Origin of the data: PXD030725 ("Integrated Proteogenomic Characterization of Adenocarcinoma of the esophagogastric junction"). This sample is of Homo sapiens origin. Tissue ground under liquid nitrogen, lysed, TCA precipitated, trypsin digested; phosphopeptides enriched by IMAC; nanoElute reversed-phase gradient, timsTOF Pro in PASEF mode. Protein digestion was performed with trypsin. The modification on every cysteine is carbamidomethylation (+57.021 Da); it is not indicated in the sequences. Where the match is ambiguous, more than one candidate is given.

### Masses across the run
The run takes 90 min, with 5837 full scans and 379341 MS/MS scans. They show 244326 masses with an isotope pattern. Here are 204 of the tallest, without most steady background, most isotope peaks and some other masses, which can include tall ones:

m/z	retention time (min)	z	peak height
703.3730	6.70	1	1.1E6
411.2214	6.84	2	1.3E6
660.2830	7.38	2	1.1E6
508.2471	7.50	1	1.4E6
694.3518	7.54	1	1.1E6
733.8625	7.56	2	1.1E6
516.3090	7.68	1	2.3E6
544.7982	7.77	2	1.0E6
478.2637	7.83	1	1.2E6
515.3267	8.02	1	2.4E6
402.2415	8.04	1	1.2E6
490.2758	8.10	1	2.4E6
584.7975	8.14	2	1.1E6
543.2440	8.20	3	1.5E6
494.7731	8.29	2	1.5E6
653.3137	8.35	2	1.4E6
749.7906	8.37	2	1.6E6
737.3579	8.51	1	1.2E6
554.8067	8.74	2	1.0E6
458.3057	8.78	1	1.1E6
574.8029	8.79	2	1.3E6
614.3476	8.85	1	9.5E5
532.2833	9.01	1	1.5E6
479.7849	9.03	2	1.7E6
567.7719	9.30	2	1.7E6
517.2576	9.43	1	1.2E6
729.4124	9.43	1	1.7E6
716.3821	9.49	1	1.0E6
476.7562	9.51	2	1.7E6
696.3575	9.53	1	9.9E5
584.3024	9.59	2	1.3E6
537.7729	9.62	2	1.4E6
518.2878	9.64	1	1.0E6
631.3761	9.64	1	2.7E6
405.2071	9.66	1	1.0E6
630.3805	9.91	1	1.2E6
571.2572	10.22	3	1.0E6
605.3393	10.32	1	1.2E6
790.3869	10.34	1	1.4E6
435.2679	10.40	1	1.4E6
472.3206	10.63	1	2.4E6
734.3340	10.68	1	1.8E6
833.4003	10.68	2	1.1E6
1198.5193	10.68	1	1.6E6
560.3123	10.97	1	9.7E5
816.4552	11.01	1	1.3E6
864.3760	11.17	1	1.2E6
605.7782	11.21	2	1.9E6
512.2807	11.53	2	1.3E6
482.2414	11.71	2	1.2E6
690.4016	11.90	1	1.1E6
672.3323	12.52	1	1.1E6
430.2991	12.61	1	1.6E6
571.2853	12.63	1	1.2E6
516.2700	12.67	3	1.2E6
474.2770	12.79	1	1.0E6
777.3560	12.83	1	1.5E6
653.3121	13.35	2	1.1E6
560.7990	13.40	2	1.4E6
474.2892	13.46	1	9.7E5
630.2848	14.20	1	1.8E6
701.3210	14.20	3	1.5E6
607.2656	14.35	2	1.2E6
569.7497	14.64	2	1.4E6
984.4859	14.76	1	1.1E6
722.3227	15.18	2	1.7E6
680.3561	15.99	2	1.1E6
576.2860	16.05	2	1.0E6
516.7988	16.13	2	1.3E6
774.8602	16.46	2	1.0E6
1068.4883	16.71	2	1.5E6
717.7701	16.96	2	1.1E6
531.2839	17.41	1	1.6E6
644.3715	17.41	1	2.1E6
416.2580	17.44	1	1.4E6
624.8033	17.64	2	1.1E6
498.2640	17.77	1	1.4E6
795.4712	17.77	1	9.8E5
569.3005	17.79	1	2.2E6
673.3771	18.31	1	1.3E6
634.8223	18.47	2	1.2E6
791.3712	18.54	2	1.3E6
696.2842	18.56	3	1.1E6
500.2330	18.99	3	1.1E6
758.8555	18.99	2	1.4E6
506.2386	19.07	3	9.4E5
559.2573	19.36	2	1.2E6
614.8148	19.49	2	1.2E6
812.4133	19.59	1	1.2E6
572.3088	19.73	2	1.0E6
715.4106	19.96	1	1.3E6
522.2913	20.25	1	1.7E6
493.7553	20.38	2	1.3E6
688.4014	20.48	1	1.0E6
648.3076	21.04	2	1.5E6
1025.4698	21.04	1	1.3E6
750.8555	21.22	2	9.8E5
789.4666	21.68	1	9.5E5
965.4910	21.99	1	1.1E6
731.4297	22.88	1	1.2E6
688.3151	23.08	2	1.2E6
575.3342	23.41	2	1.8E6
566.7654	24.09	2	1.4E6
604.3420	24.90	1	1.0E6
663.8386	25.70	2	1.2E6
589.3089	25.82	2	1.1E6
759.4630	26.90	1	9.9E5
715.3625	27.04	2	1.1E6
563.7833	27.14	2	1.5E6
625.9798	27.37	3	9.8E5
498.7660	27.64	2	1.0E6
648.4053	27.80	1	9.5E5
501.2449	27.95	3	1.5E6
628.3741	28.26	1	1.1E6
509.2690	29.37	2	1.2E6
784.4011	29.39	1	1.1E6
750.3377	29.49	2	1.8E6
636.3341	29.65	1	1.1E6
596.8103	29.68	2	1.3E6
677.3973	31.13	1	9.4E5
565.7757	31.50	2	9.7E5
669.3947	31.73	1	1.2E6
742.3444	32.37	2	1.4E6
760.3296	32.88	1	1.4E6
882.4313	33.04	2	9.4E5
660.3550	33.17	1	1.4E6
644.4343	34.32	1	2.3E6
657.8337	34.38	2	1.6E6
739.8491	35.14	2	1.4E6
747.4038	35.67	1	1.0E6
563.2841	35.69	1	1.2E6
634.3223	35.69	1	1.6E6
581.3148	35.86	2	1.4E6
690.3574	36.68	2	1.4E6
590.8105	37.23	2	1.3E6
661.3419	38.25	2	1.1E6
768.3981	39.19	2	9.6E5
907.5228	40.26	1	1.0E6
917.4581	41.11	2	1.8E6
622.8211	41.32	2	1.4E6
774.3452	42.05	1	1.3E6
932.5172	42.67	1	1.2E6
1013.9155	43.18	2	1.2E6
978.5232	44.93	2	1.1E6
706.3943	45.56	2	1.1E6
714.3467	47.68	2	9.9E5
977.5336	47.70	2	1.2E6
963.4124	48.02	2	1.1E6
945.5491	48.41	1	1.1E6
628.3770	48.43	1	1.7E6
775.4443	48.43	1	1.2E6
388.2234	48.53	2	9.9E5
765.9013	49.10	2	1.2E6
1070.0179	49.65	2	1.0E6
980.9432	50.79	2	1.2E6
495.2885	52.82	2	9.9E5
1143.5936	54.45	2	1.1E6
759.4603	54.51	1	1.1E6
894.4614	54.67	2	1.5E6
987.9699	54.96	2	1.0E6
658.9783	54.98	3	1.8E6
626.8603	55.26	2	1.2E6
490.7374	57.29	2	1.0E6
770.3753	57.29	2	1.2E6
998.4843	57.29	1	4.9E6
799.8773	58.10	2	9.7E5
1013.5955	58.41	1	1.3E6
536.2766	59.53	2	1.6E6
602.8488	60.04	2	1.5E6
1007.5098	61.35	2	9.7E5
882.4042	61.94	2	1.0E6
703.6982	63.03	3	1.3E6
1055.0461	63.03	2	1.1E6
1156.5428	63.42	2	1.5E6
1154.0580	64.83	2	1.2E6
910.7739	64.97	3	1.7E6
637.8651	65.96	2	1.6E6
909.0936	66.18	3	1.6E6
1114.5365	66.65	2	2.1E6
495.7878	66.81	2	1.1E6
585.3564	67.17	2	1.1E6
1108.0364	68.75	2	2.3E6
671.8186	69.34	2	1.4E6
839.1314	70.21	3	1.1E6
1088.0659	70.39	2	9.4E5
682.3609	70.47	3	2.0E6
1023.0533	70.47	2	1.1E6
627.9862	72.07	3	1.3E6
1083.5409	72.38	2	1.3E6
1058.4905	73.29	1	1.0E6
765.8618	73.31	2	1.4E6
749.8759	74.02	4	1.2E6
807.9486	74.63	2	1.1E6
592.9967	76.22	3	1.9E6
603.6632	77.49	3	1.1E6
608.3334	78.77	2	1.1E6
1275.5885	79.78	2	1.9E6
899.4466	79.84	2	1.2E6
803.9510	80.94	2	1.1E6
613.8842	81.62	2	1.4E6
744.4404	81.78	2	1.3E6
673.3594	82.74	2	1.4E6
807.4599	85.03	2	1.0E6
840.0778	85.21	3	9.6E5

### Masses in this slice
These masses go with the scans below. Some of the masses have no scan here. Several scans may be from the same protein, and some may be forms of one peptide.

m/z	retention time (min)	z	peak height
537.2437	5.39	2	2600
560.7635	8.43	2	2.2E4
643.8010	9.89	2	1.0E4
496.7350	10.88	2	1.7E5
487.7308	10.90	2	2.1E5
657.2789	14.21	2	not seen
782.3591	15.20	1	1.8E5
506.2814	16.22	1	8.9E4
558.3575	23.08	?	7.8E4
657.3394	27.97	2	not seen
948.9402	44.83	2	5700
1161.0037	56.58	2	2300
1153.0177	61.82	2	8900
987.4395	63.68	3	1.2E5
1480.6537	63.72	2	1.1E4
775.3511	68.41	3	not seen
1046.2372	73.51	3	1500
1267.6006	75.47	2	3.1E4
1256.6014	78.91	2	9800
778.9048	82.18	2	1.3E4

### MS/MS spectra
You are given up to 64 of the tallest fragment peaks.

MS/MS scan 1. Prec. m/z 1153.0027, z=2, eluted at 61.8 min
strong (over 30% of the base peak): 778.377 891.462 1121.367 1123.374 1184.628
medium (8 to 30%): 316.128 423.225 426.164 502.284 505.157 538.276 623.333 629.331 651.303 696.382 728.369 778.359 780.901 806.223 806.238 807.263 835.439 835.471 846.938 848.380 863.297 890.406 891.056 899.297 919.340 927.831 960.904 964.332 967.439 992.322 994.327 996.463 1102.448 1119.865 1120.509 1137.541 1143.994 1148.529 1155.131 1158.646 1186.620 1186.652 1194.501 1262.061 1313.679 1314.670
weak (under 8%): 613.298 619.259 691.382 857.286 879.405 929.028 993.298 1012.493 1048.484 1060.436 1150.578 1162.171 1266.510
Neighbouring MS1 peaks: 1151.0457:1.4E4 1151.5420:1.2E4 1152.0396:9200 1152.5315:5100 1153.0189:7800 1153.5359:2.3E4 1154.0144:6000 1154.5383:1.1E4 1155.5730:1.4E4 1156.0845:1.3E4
Peak assignments: 778.377 -> y_6; 891.462 -> y_7 +I; 1184.628 -> y_10 +PPV; 1313.679 -> y_11 +E; 505.157 -> b_4; 806.238 -> b_7 +DGE; 992.322 -> b_8 +W; 1121.367 -> b_9 +E; 964.332 -> a_8; 1143.994 -> precursor-H2O 2+; 423.225 -> internal EPPV
Putative IDs:
1. DEEMDGEWEPPVIQNPEYK (good)
Protein: Calreticulin (CALR, P27797)

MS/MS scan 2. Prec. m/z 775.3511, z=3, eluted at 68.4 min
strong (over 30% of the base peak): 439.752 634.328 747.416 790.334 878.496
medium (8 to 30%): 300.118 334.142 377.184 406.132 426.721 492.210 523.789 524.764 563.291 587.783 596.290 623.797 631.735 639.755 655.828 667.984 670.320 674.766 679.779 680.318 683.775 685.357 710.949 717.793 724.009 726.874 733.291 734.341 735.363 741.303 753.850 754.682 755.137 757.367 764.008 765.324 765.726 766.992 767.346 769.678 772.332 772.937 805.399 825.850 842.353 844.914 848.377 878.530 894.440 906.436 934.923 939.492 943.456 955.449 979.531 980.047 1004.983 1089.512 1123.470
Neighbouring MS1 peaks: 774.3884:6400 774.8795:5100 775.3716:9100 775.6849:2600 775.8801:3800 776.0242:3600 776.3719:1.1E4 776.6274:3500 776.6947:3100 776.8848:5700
Peak assignments: nothing assigned
Putative IDs: not identified

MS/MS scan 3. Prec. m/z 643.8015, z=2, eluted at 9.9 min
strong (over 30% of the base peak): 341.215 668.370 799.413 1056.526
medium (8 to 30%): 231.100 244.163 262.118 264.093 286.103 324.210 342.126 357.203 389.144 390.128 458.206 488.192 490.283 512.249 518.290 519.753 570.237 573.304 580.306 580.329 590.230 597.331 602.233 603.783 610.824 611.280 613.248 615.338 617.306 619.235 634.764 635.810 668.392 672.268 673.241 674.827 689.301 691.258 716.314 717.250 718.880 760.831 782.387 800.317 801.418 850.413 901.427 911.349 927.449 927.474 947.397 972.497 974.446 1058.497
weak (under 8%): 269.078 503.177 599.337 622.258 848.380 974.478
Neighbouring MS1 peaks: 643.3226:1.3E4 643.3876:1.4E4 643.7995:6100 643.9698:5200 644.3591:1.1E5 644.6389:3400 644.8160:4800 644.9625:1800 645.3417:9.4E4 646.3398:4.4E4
Peak assignments: 244.163 -> y_2 +PK; 341.215 -> y_3 +P; 597.331 -> y_5 +QQ; 668.370 -> y_6 +A; 799.413 -> y_7 +M; 927.474 -> y_8 +Q; 1056.526 -> y_9 +E; 231.100 -> b_2 +TE; 488.192 -> b_4 +EQ; 619.235 -> b_5 +M; 580.306 -> y_5-NH3; 782.387 -> y_7-NH3; 519.753 -> y_9-H2O 2+; 342.126 -> b_3-H2O; 672.268 -> b_6-H2O; 673.241 -> b_6-NH3; 800.317 -> b_7-H2O; 389.144 -> internal EQM
Putative IDs:
1. TEEQMAQQPPK (firm)
Protein: GRAM domain-containing protein 4 (GRAMD4, Q6IC98)

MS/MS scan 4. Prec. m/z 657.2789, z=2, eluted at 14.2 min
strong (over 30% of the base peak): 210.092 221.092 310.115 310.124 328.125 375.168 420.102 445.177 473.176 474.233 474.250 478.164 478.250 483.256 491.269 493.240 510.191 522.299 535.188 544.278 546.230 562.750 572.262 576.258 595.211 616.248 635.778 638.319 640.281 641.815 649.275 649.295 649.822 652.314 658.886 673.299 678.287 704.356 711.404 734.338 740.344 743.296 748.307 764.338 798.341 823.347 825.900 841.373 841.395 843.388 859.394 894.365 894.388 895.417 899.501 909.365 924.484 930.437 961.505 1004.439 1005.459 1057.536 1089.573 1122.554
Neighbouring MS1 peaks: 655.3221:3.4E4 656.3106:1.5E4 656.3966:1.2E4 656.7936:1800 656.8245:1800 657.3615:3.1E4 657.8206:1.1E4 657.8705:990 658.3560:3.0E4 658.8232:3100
Peak assignments: 740.344 -> y_6; 841.395 -> y_7 +T; 1004.439 -> y_8 +Y; 310.115 -> b_3 +DGH; 473.176 -> b_4 +Y; 562.750 -> y_9-NH3 2+
Putative IDs:
1. DGHYTTFACNK (good)
Protein: Ubiquitin carboxyl-terminal hydrolase 11 (USP11, P51784)

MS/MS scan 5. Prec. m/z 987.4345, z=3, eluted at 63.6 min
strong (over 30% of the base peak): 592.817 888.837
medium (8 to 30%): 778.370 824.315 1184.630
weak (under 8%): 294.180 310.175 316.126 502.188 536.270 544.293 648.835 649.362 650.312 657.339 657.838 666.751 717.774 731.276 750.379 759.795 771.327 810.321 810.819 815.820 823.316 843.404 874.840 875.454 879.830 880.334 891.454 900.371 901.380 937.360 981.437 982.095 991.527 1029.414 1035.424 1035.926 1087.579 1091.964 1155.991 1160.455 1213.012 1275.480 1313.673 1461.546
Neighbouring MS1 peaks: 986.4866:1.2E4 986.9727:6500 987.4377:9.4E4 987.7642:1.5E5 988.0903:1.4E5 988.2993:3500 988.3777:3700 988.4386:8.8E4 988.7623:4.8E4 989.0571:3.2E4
Against scan 1, this peptide measures about 655.29 Da heavier. Recurring here: scan 1's y_6, y_7, y_10 and y_11. Moved by the same mass: that scan's b_4 to 1160.455 (b_9 here), b_7 to 1461.546 (b_12 here).
Peak assignments: 310.175 -> y_2 +YK; 536.270 -> y_4 +PE; 650.312 -> y_5 +N; 778.370 -> y_6 +Q; 891.454 -> y_7 +I; 1087.579 -> y_9 +PV; 544.293 -> y_9 2+; 1184.630 -> y_10 +P; 592.817 -> y_10 2+; 1313.673 -> y_11 +E; 657.339 -> y_11 2+; 750.379 -> y_12 2+ +W; 843.404 -> y_14 2+ +GE; 771.327 -> b_6; 900.371 -> b_7 +E; 1029.414 -> b_8 +E; 1160.455 -> b_9 +M; 1275.480 -> b_10 +D; 666.751 -> b_11 2+ +G; 1461.546 -> b_12 +E; 731.276 -> b_12 2+; 824.315 -> b_13 2+ +W; 888.837 -> b_14 2+ +E; 937.360 -> b_15 2+ +P; 1035.424 -> b_17 2+ +PV; 1091.964 -> b_18 2+ +I; 1155.991 -> b_19 2+ +Q; 1213.012 -> b_20 2+ +N; 879.830 -> b_14-H2O 2+; 981.437 -> precursor-H2O 3+; 294.180 -> internal PPV; 316.126 -> internal EW; 502.188 -> internal GEWE; 649.362 -> internal PPVIQN; 657.838 -> y_11 2+ 13C; 880.334 -> b_14-H2O 2+ 13C; 1035.926 -> b_17 2+ 13C
Putative IDs:
1. KPEDWDEEMDGEWEPPVIQNPEYK (firm)
Protein: Calreticulin (CALR, P27797)

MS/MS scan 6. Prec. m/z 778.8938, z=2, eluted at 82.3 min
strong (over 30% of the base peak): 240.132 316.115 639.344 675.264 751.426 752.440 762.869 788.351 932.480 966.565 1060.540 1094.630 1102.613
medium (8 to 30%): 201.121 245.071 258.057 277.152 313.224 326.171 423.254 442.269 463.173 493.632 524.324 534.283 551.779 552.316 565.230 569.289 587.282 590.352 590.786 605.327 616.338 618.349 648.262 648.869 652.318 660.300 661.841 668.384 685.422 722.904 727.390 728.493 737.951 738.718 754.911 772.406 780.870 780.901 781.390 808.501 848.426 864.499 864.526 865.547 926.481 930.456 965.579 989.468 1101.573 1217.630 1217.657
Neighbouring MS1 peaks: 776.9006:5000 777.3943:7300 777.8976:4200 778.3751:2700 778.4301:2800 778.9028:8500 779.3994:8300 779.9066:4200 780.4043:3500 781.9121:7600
Peak assignments: 423.254 -> y_3 +YIK; 751.426 -> y_6 +LSQ; 864.526 -> y_7 +I; 965.579 -> y_8 +T; 1094.630 -> y_9 +E; 316.115 -> b_3 +DEA; 463.173 -> b_4 +F; 534.283 -> y_4-NH3; 675.264 -> b_6-H2O; 788.351 -> b_7-H2O; 442.269 -> internal ILSQ
Putative IDs:
1. DEAFETILSQYIK (firm)
Protein: GRAM domain-containing protein 4 (GRAMD4, Q6IC98)

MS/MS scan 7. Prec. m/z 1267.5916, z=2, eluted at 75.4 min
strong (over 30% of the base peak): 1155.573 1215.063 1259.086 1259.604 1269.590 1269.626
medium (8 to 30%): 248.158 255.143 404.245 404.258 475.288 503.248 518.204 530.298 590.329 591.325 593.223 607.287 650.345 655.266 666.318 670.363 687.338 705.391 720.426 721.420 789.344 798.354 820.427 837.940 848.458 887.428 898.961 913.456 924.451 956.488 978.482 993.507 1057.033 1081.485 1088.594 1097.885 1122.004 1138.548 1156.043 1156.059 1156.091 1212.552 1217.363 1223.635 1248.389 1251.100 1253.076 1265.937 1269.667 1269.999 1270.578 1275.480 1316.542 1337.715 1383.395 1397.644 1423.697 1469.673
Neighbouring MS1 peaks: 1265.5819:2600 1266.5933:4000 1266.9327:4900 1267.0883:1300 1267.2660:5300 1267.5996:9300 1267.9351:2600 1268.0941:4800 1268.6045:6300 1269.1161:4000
Peak assignments: 248.158 -> y_2 +TK; 404.245 -> y_4 +GV; 590.329 -> y_5 +W; 820.427 -> y_7 +ET; 475.288 -> b_4; 1138.548 -> b_10; 687.338 -> b_6-NH3; 887.428 -> b_8-NH3; 1259.086 -> precursor-NH3 2+
Putative IDs:
1. FLITNDEAYAEEFGNETWGVTK (good)
Protein: Calreticulin (CALR, P27797)

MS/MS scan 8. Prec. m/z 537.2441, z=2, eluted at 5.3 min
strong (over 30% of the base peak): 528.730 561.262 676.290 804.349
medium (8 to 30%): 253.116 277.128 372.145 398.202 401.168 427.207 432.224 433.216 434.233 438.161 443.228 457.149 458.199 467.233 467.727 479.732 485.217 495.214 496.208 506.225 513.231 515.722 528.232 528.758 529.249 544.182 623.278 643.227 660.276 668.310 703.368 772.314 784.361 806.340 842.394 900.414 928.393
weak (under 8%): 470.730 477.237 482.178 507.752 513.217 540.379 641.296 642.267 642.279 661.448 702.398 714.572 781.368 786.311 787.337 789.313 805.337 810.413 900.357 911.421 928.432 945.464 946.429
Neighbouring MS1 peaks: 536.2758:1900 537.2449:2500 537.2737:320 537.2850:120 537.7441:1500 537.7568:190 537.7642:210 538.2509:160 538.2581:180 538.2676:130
Peak assignments: 432.224 -> y_3 +EQR; 561.262 -> y_4 +E; 676.290 -> y_5 +D; 804.349 -> y_6 +Q; 398.202 -> b_3 +[+26.0157]-DKQ; 513.231 -> b_4 +D; 642.267 -> b_5 +E; 253.116 -> b_2-NH3; 495.214 -> b_4-H2O; 496.208 -> b_4-NH3; 528.730 -> precursor-NH3 2+
Putative IDs:
1. [+26.0157]-DKQDEEQR (fair)
Protein: Calreticulin (CALR, P27797), if the peptide is right

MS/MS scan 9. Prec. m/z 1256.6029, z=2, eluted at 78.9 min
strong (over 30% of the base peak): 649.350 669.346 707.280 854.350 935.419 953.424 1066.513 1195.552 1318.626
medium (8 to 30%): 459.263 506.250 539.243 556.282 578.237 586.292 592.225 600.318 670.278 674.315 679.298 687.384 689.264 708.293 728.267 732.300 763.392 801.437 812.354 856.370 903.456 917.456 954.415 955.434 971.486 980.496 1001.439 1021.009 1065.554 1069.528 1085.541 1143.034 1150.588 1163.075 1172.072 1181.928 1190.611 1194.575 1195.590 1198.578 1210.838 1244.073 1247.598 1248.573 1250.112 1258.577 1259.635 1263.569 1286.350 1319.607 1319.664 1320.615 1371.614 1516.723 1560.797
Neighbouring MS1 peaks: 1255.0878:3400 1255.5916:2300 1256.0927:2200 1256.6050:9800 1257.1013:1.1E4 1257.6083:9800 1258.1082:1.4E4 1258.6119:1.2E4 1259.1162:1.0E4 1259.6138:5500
Peak assignments: 649.350 -> y_5; 763.392 -> y_6 +N; 1318.626 -> y_11; 903.456 -> y_15 2+; 578.237 -> b_5; 707.280 -> b_6 +E; 854.350 -> b_7 +F; 953.424 -> b_8 +V; 1066.513 -> b_9 +I; 1194.575 -> b_10 +Q; 689.264 -> b_6-H2O; 935.419 -> b_8-H2O; 1516.723 -> b_13-NH3; 1247.598 -> precursor-H2O 2+; 670.278 -> internal PQNESN
Putative IDs:
1. DLDFSEFVIQPQNESNPELYK (good)
Protein: Ubiquitin carboxyl-terminal hydrolase 11 (USP11, P51784)

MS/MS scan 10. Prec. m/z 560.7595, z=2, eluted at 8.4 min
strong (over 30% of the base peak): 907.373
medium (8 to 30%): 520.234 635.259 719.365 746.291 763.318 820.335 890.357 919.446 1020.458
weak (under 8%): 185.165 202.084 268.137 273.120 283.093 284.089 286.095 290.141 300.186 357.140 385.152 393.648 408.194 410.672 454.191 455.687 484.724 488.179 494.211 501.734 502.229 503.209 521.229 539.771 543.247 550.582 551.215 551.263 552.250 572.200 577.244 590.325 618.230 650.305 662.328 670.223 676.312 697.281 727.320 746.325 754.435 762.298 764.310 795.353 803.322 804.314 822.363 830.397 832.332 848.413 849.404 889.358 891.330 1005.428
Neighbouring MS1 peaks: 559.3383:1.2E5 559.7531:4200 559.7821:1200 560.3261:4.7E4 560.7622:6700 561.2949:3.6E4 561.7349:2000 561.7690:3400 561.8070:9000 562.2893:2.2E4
Peak assignments: 590.325 -> y_5; 719.365 -> y_6 +E; 848.413 -> y_7 +E; 919.446 -> y_8 +A; 202.084 -> b_2 +SN; 273.120 -> b_3 +A; 618.230 -> b_6 +EES; 830.397 -> y_7-H2O; 552.250 -> precursor-NH3 2+
Putative IDs:
1. SNAEESSLQR (good)
Protein: DCN1-like protein 3 (DCUN1D3, Q8IWE4)
Likely interfering peptide: VLSGQDTEDR (2+, m/z 560.26): 520.234 -> y_4; 635.259 -> y_5; 763.318 -> y_6; 907.373 -> y_8; 1020.458 -> y_9

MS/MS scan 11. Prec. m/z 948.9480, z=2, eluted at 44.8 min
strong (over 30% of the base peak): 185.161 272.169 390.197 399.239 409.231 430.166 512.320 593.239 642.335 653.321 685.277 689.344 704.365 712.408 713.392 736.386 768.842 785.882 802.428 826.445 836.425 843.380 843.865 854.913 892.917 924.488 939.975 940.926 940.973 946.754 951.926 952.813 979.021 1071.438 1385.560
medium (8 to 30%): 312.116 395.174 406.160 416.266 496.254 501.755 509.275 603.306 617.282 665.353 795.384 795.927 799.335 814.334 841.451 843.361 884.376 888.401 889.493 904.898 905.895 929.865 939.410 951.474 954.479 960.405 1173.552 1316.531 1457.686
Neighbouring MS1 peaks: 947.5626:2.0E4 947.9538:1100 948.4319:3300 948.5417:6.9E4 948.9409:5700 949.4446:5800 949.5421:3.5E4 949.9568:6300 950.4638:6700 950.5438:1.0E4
Peak assignments: 409.231 -> y_3 +PHR; 496.254 -> y_4 +S; 1071.438 -> y_9; 593.239 -> y_10 2+ +N; 1385.560 -> y_12 +AE; 399.239 -> b_3 +VLW; 512.320 -> b_4 +L; 712.408 -> b_6 +AE; 826.445 -> b_7 +N; 185.161 -> a_2
Putative IDs:
1. VLWLAENPCCGTSPHR (good)
Protein: Cilia- and flagella-associated protein 410 (CFAP410, O43822)

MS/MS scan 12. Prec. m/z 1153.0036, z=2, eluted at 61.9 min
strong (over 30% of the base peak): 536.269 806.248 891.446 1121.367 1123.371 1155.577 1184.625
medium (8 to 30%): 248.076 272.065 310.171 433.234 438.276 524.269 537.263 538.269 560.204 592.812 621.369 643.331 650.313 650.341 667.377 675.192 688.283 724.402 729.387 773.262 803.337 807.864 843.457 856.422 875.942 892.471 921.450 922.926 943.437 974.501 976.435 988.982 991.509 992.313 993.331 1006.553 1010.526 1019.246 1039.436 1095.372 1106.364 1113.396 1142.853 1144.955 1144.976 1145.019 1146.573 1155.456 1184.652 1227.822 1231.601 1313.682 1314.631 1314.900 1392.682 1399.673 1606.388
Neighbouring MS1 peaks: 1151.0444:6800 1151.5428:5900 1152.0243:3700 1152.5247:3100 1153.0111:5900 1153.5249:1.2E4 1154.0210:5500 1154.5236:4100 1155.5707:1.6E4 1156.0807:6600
The same precursor as scan 1 and at about the same time. Shared peaks include scan 1's b_7, b_8, b_9, y_7, y_10 and y_11.
Peak assignments: 310.171 -> y_2 +YK; 536.269 -> y_4 +PE; 650.313 -> y_5 +N; 891.446 -> y_7 +IQ; 1184.625 -> y_10 +PPV; 592.812 -> y_10 2+; 1313.682 -> y_11 +E; 806.248 -> b_7; 992.313 -> b_8 +W; 1121.367 -> b_9 +E
Putative IDs:
1. DEEMDGEWEPPVIQNPEYK (fair)
Protein: Calreticulin (CALR, P27797), if the peptide is right

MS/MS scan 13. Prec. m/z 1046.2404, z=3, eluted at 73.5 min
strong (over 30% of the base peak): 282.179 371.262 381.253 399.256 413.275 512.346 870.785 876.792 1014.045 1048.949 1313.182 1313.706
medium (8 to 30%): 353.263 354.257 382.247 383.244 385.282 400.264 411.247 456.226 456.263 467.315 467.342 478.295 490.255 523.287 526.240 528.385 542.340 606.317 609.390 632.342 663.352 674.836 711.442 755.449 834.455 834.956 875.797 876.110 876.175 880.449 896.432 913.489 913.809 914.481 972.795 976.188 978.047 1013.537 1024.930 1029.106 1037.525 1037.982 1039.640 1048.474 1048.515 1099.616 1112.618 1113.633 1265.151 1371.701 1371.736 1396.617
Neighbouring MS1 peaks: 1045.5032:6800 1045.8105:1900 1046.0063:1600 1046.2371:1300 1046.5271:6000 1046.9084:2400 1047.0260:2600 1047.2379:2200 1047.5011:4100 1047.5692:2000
Peak assignments: 411.247 -> y_3 +VHR; 834.455 -> y_15 2+; 978.047 -> y_18 2+ +VST; 1013.537 -> y_19 2+ +A; 1313.182 -> y_26 2+; 399.256 -> b_4; 512.346 -> b_5 +L; 609.390 -> b_6 +P; 282.179 -> b_3-H2O; 381.253 -> b_4-H2O; 371.262 -> a_4; 413.275 -> internal LSVL; 834.956 -> y_15 2+ 13C; 1014.045 -> y_19 2+ 13C
Putative IDs:
1. VLSVLPGSGMGIAVSTPSTQKPLVFGAMVHR (tentative)
Protein: GRAM domain-containing protein 4 (GRAMD4, Q6IC98), if the peptide is right

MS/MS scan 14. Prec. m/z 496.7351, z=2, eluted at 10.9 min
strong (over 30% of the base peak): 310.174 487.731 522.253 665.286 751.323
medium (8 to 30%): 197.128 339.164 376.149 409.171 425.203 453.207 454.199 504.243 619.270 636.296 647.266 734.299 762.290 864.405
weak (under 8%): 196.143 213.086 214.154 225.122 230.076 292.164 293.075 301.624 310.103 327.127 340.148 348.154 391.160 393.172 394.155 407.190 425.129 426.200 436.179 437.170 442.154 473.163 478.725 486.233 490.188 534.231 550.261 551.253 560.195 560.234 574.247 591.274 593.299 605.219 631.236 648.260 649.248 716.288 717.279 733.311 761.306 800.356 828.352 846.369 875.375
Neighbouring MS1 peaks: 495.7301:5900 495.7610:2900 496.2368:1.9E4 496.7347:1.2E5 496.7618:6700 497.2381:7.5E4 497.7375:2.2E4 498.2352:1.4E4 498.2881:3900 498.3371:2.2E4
Peak assignments: 310.174 -> y_2 +YK; 425.203 -> y_3 +D; 522.253 -> y_4 +P; 636.296 -> y_5 +N; 751.323 -> y_6 +D; 864.405 -> y_7 +I; 846.369 -> b_7; 292.164 -> y_2-H2O; 407.190 -> y_3-H2O; 504.243 -> y_4-H2O; 619.270 -> y_5-NH3; 733.311 -> y_6-H2O; 734.299 -> y_6-NH3; 225.122 -> b_2-NH3; 339.164 -> b_3-H2O; 340.148 -> b_3-NH3; 453.207 -> b_4-H2O; 550.261 -> b_5-H2O; 665.286 -> b_6-H2O; 828.352 -> b_7-H2O; 214.154 -> a_2; 487.731 -> precursor-H2O 2+; 213.086 -> internal PD; 230.076 -> internal DN; 327.127 -> internal DNP; 376.149 -> internal PDY; 442.154 -> internal DNPD; 490.188 -> internal NPDY
Putative IDs:
1. QIDNPDYK (firm)
Protein: Calreticulin (CALR, P27797)

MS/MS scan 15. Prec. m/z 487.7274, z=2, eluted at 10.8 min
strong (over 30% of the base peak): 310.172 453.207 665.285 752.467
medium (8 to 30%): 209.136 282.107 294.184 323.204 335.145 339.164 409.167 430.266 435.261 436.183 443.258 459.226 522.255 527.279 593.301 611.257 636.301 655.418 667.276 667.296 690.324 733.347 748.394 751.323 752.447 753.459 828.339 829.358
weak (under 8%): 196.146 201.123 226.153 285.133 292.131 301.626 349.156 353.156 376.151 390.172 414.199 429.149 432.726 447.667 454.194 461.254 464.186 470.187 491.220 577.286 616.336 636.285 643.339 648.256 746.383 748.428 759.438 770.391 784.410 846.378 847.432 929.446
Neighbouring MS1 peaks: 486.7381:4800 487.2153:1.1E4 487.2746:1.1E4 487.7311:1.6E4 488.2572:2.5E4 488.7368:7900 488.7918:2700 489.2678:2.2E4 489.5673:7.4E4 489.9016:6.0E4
Peak assignments: nothing assigned
Putative IDs: unassigned

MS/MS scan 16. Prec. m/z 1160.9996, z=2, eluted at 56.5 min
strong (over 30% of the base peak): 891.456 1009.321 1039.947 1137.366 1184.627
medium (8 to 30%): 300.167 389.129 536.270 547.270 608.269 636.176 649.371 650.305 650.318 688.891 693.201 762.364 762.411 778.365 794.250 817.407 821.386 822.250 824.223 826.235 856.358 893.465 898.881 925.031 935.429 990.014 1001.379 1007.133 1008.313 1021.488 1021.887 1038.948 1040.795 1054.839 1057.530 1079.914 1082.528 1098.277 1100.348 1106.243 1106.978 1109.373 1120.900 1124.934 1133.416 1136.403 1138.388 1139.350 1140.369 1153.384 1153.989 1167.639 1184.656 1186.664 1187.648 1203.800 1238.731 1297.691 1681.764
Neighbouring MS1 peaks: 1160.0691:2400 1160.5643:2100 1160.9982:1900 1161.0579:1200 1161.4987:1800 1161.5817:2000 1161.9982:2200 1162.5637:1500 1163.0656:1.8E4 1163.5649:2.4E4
Compared with scan 1, this peptide measures about 15.99 Da heavier. The peaks in common include that scan's y_6, y_7 and y_10. Shifted by that mass: that scan's b_7 to 822.250, b_8 to 1008.313, b_9 to 1137.366.
Peak assignments: 536.270 -> y_4; 650.318 -> y_5 +N; 778.365 -> y_6 +Q; 891.456 -> y_7 +I; 1184.627 -> y_10 +PPV; 1038.948 -> y_17 2+; 636.176 -> b_5; 693.201 -> b_6 +G; 822.250 -> b_7 +E; 1008.313 -> b_8 +W; 1137.366 -> b_9 +E; 794.250 -> a_7; 1109.373 -> a_9
Putative IDs:
1. DEEM[+15.9949]DGEWEPPVIQNPEYK (firm)
Protein: Calreticulin (CALR, P27797)

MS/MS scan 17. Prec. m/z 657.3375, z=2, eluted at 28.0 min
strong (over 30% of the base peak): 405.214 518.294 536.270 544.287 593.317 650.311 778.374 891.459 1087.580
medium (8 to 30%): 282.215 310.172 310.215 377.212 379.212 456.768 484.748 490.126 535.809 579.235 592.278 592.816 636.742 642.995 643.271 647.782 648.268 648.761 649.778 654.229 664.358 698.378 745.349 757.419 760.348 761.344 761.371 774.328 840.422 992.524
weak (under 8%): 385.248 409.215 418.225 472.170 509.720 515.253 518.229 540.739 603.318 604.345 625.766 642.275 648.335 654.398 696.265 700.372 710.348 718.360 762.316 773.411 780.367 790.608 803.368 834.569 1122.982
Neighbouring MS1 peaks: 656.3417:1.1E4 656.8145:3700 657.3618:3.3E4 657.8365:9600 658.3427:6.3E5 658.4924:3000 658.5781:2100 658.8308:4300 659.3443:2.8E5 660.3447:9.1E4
Against scan 5, the neutral mass is about 1646.62 Da lighter. The peaks in common include scan 5's y_2, y_4, y_5, y_6, y_7, y_9, y_9 2+ and y_10 2+.
Peak assignments: 310.172 -> y_2 +YK; 536.270 -> y_4 +PE; 650.311 -> y_5 +N; 778.374 -> y_6 +Q; 891.459 -> y_7 +I; 1087.580 -> y_9 +PV; 544.287 -> y_9 2+; 592.816 -> y_10 2+ +P; 664.358 -> b_6; 760.348 -> y_6-H2O; 761.344 -> y_6-NH3; 405.214 -> b_4-H2O; 518.294 -> b_5-H2O; 761.371 -> b_7-NH3; 648.335 -> precursor-H2O 2+
Putative IDs:
1. EPPVIQNPEYK (firm)
Protein: Calreticulin (CALR, P27797)

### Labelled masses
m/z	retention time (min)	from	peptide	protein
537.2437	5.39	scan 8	[+26.0157]-DKQDEEQR (uncertain)	CALR, if the peptide is right
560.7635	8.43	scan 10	SNAEESSLQR	DCUN1D3
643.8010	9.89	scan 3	TEEQMAQQPPK	GRAMD4
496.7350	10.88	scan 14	QIDNPDYK	CALR
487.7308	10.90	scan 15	unknown	-
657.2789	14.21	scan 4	DGHYTTFACNK	USP11
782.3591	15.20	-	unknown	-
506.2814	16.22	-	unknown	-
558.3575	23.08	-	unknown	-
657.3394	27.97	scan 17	EPPVIQNPEYK	CALR
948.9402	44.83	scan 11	VLWLAENPCCGTSPHR	CFAP410
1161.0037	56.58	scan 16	DEEM[+15.9949]DGEWEPPVIQNPEYK	CALR
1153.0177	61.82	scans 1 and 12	DEEMDGEWEPPVIQNPEYK	CALR
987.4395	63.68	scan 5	KPEDWDEEMDGEWEPPVIQNPEYK	CALR
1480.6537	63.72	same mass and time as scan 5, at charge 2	KPEDWDEEMDGEWEPPVIQNPEYK	CALR
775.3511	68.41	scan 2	unknown	-
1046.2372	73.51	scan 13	VLSVLPGSGMGIAVSTPSTQKPLVFGAMVHR (uncertain)	GRAMD4, if the peptide is right
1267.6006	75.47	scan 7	FLITNDEAYAEEFGNETWGVTK	CALR
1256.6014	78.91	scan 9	DLDFSEFVIQPQNESNPELYK	USP11
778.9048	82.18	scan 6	DEAFETILSQYIK	GRAMD4

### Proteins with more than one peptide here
- Scans 1, 5, 7, 14, 16 and 17: 5 peptides of Calreticulin (CALR, P27797). These scans cover residues 249-272, 279-286 and 330-351 of its 417 residues. Scans 8 and 12 may belong here too.
- Scans 3 and 6: 2 peptides of GRAM domain-containing protein 4 (GRAMD4, Q6IC98). These scans cover residues 136-146 and 555-567 of its 578 residues. Scan 13 may belong here too.
- Scans 4 and 9: 2 peptides of Ubiquitin carboxyl-terminal hydrolase 11 (USP11, P51784). These scans cover residues 851-871 and 886-896 of its 963 residues.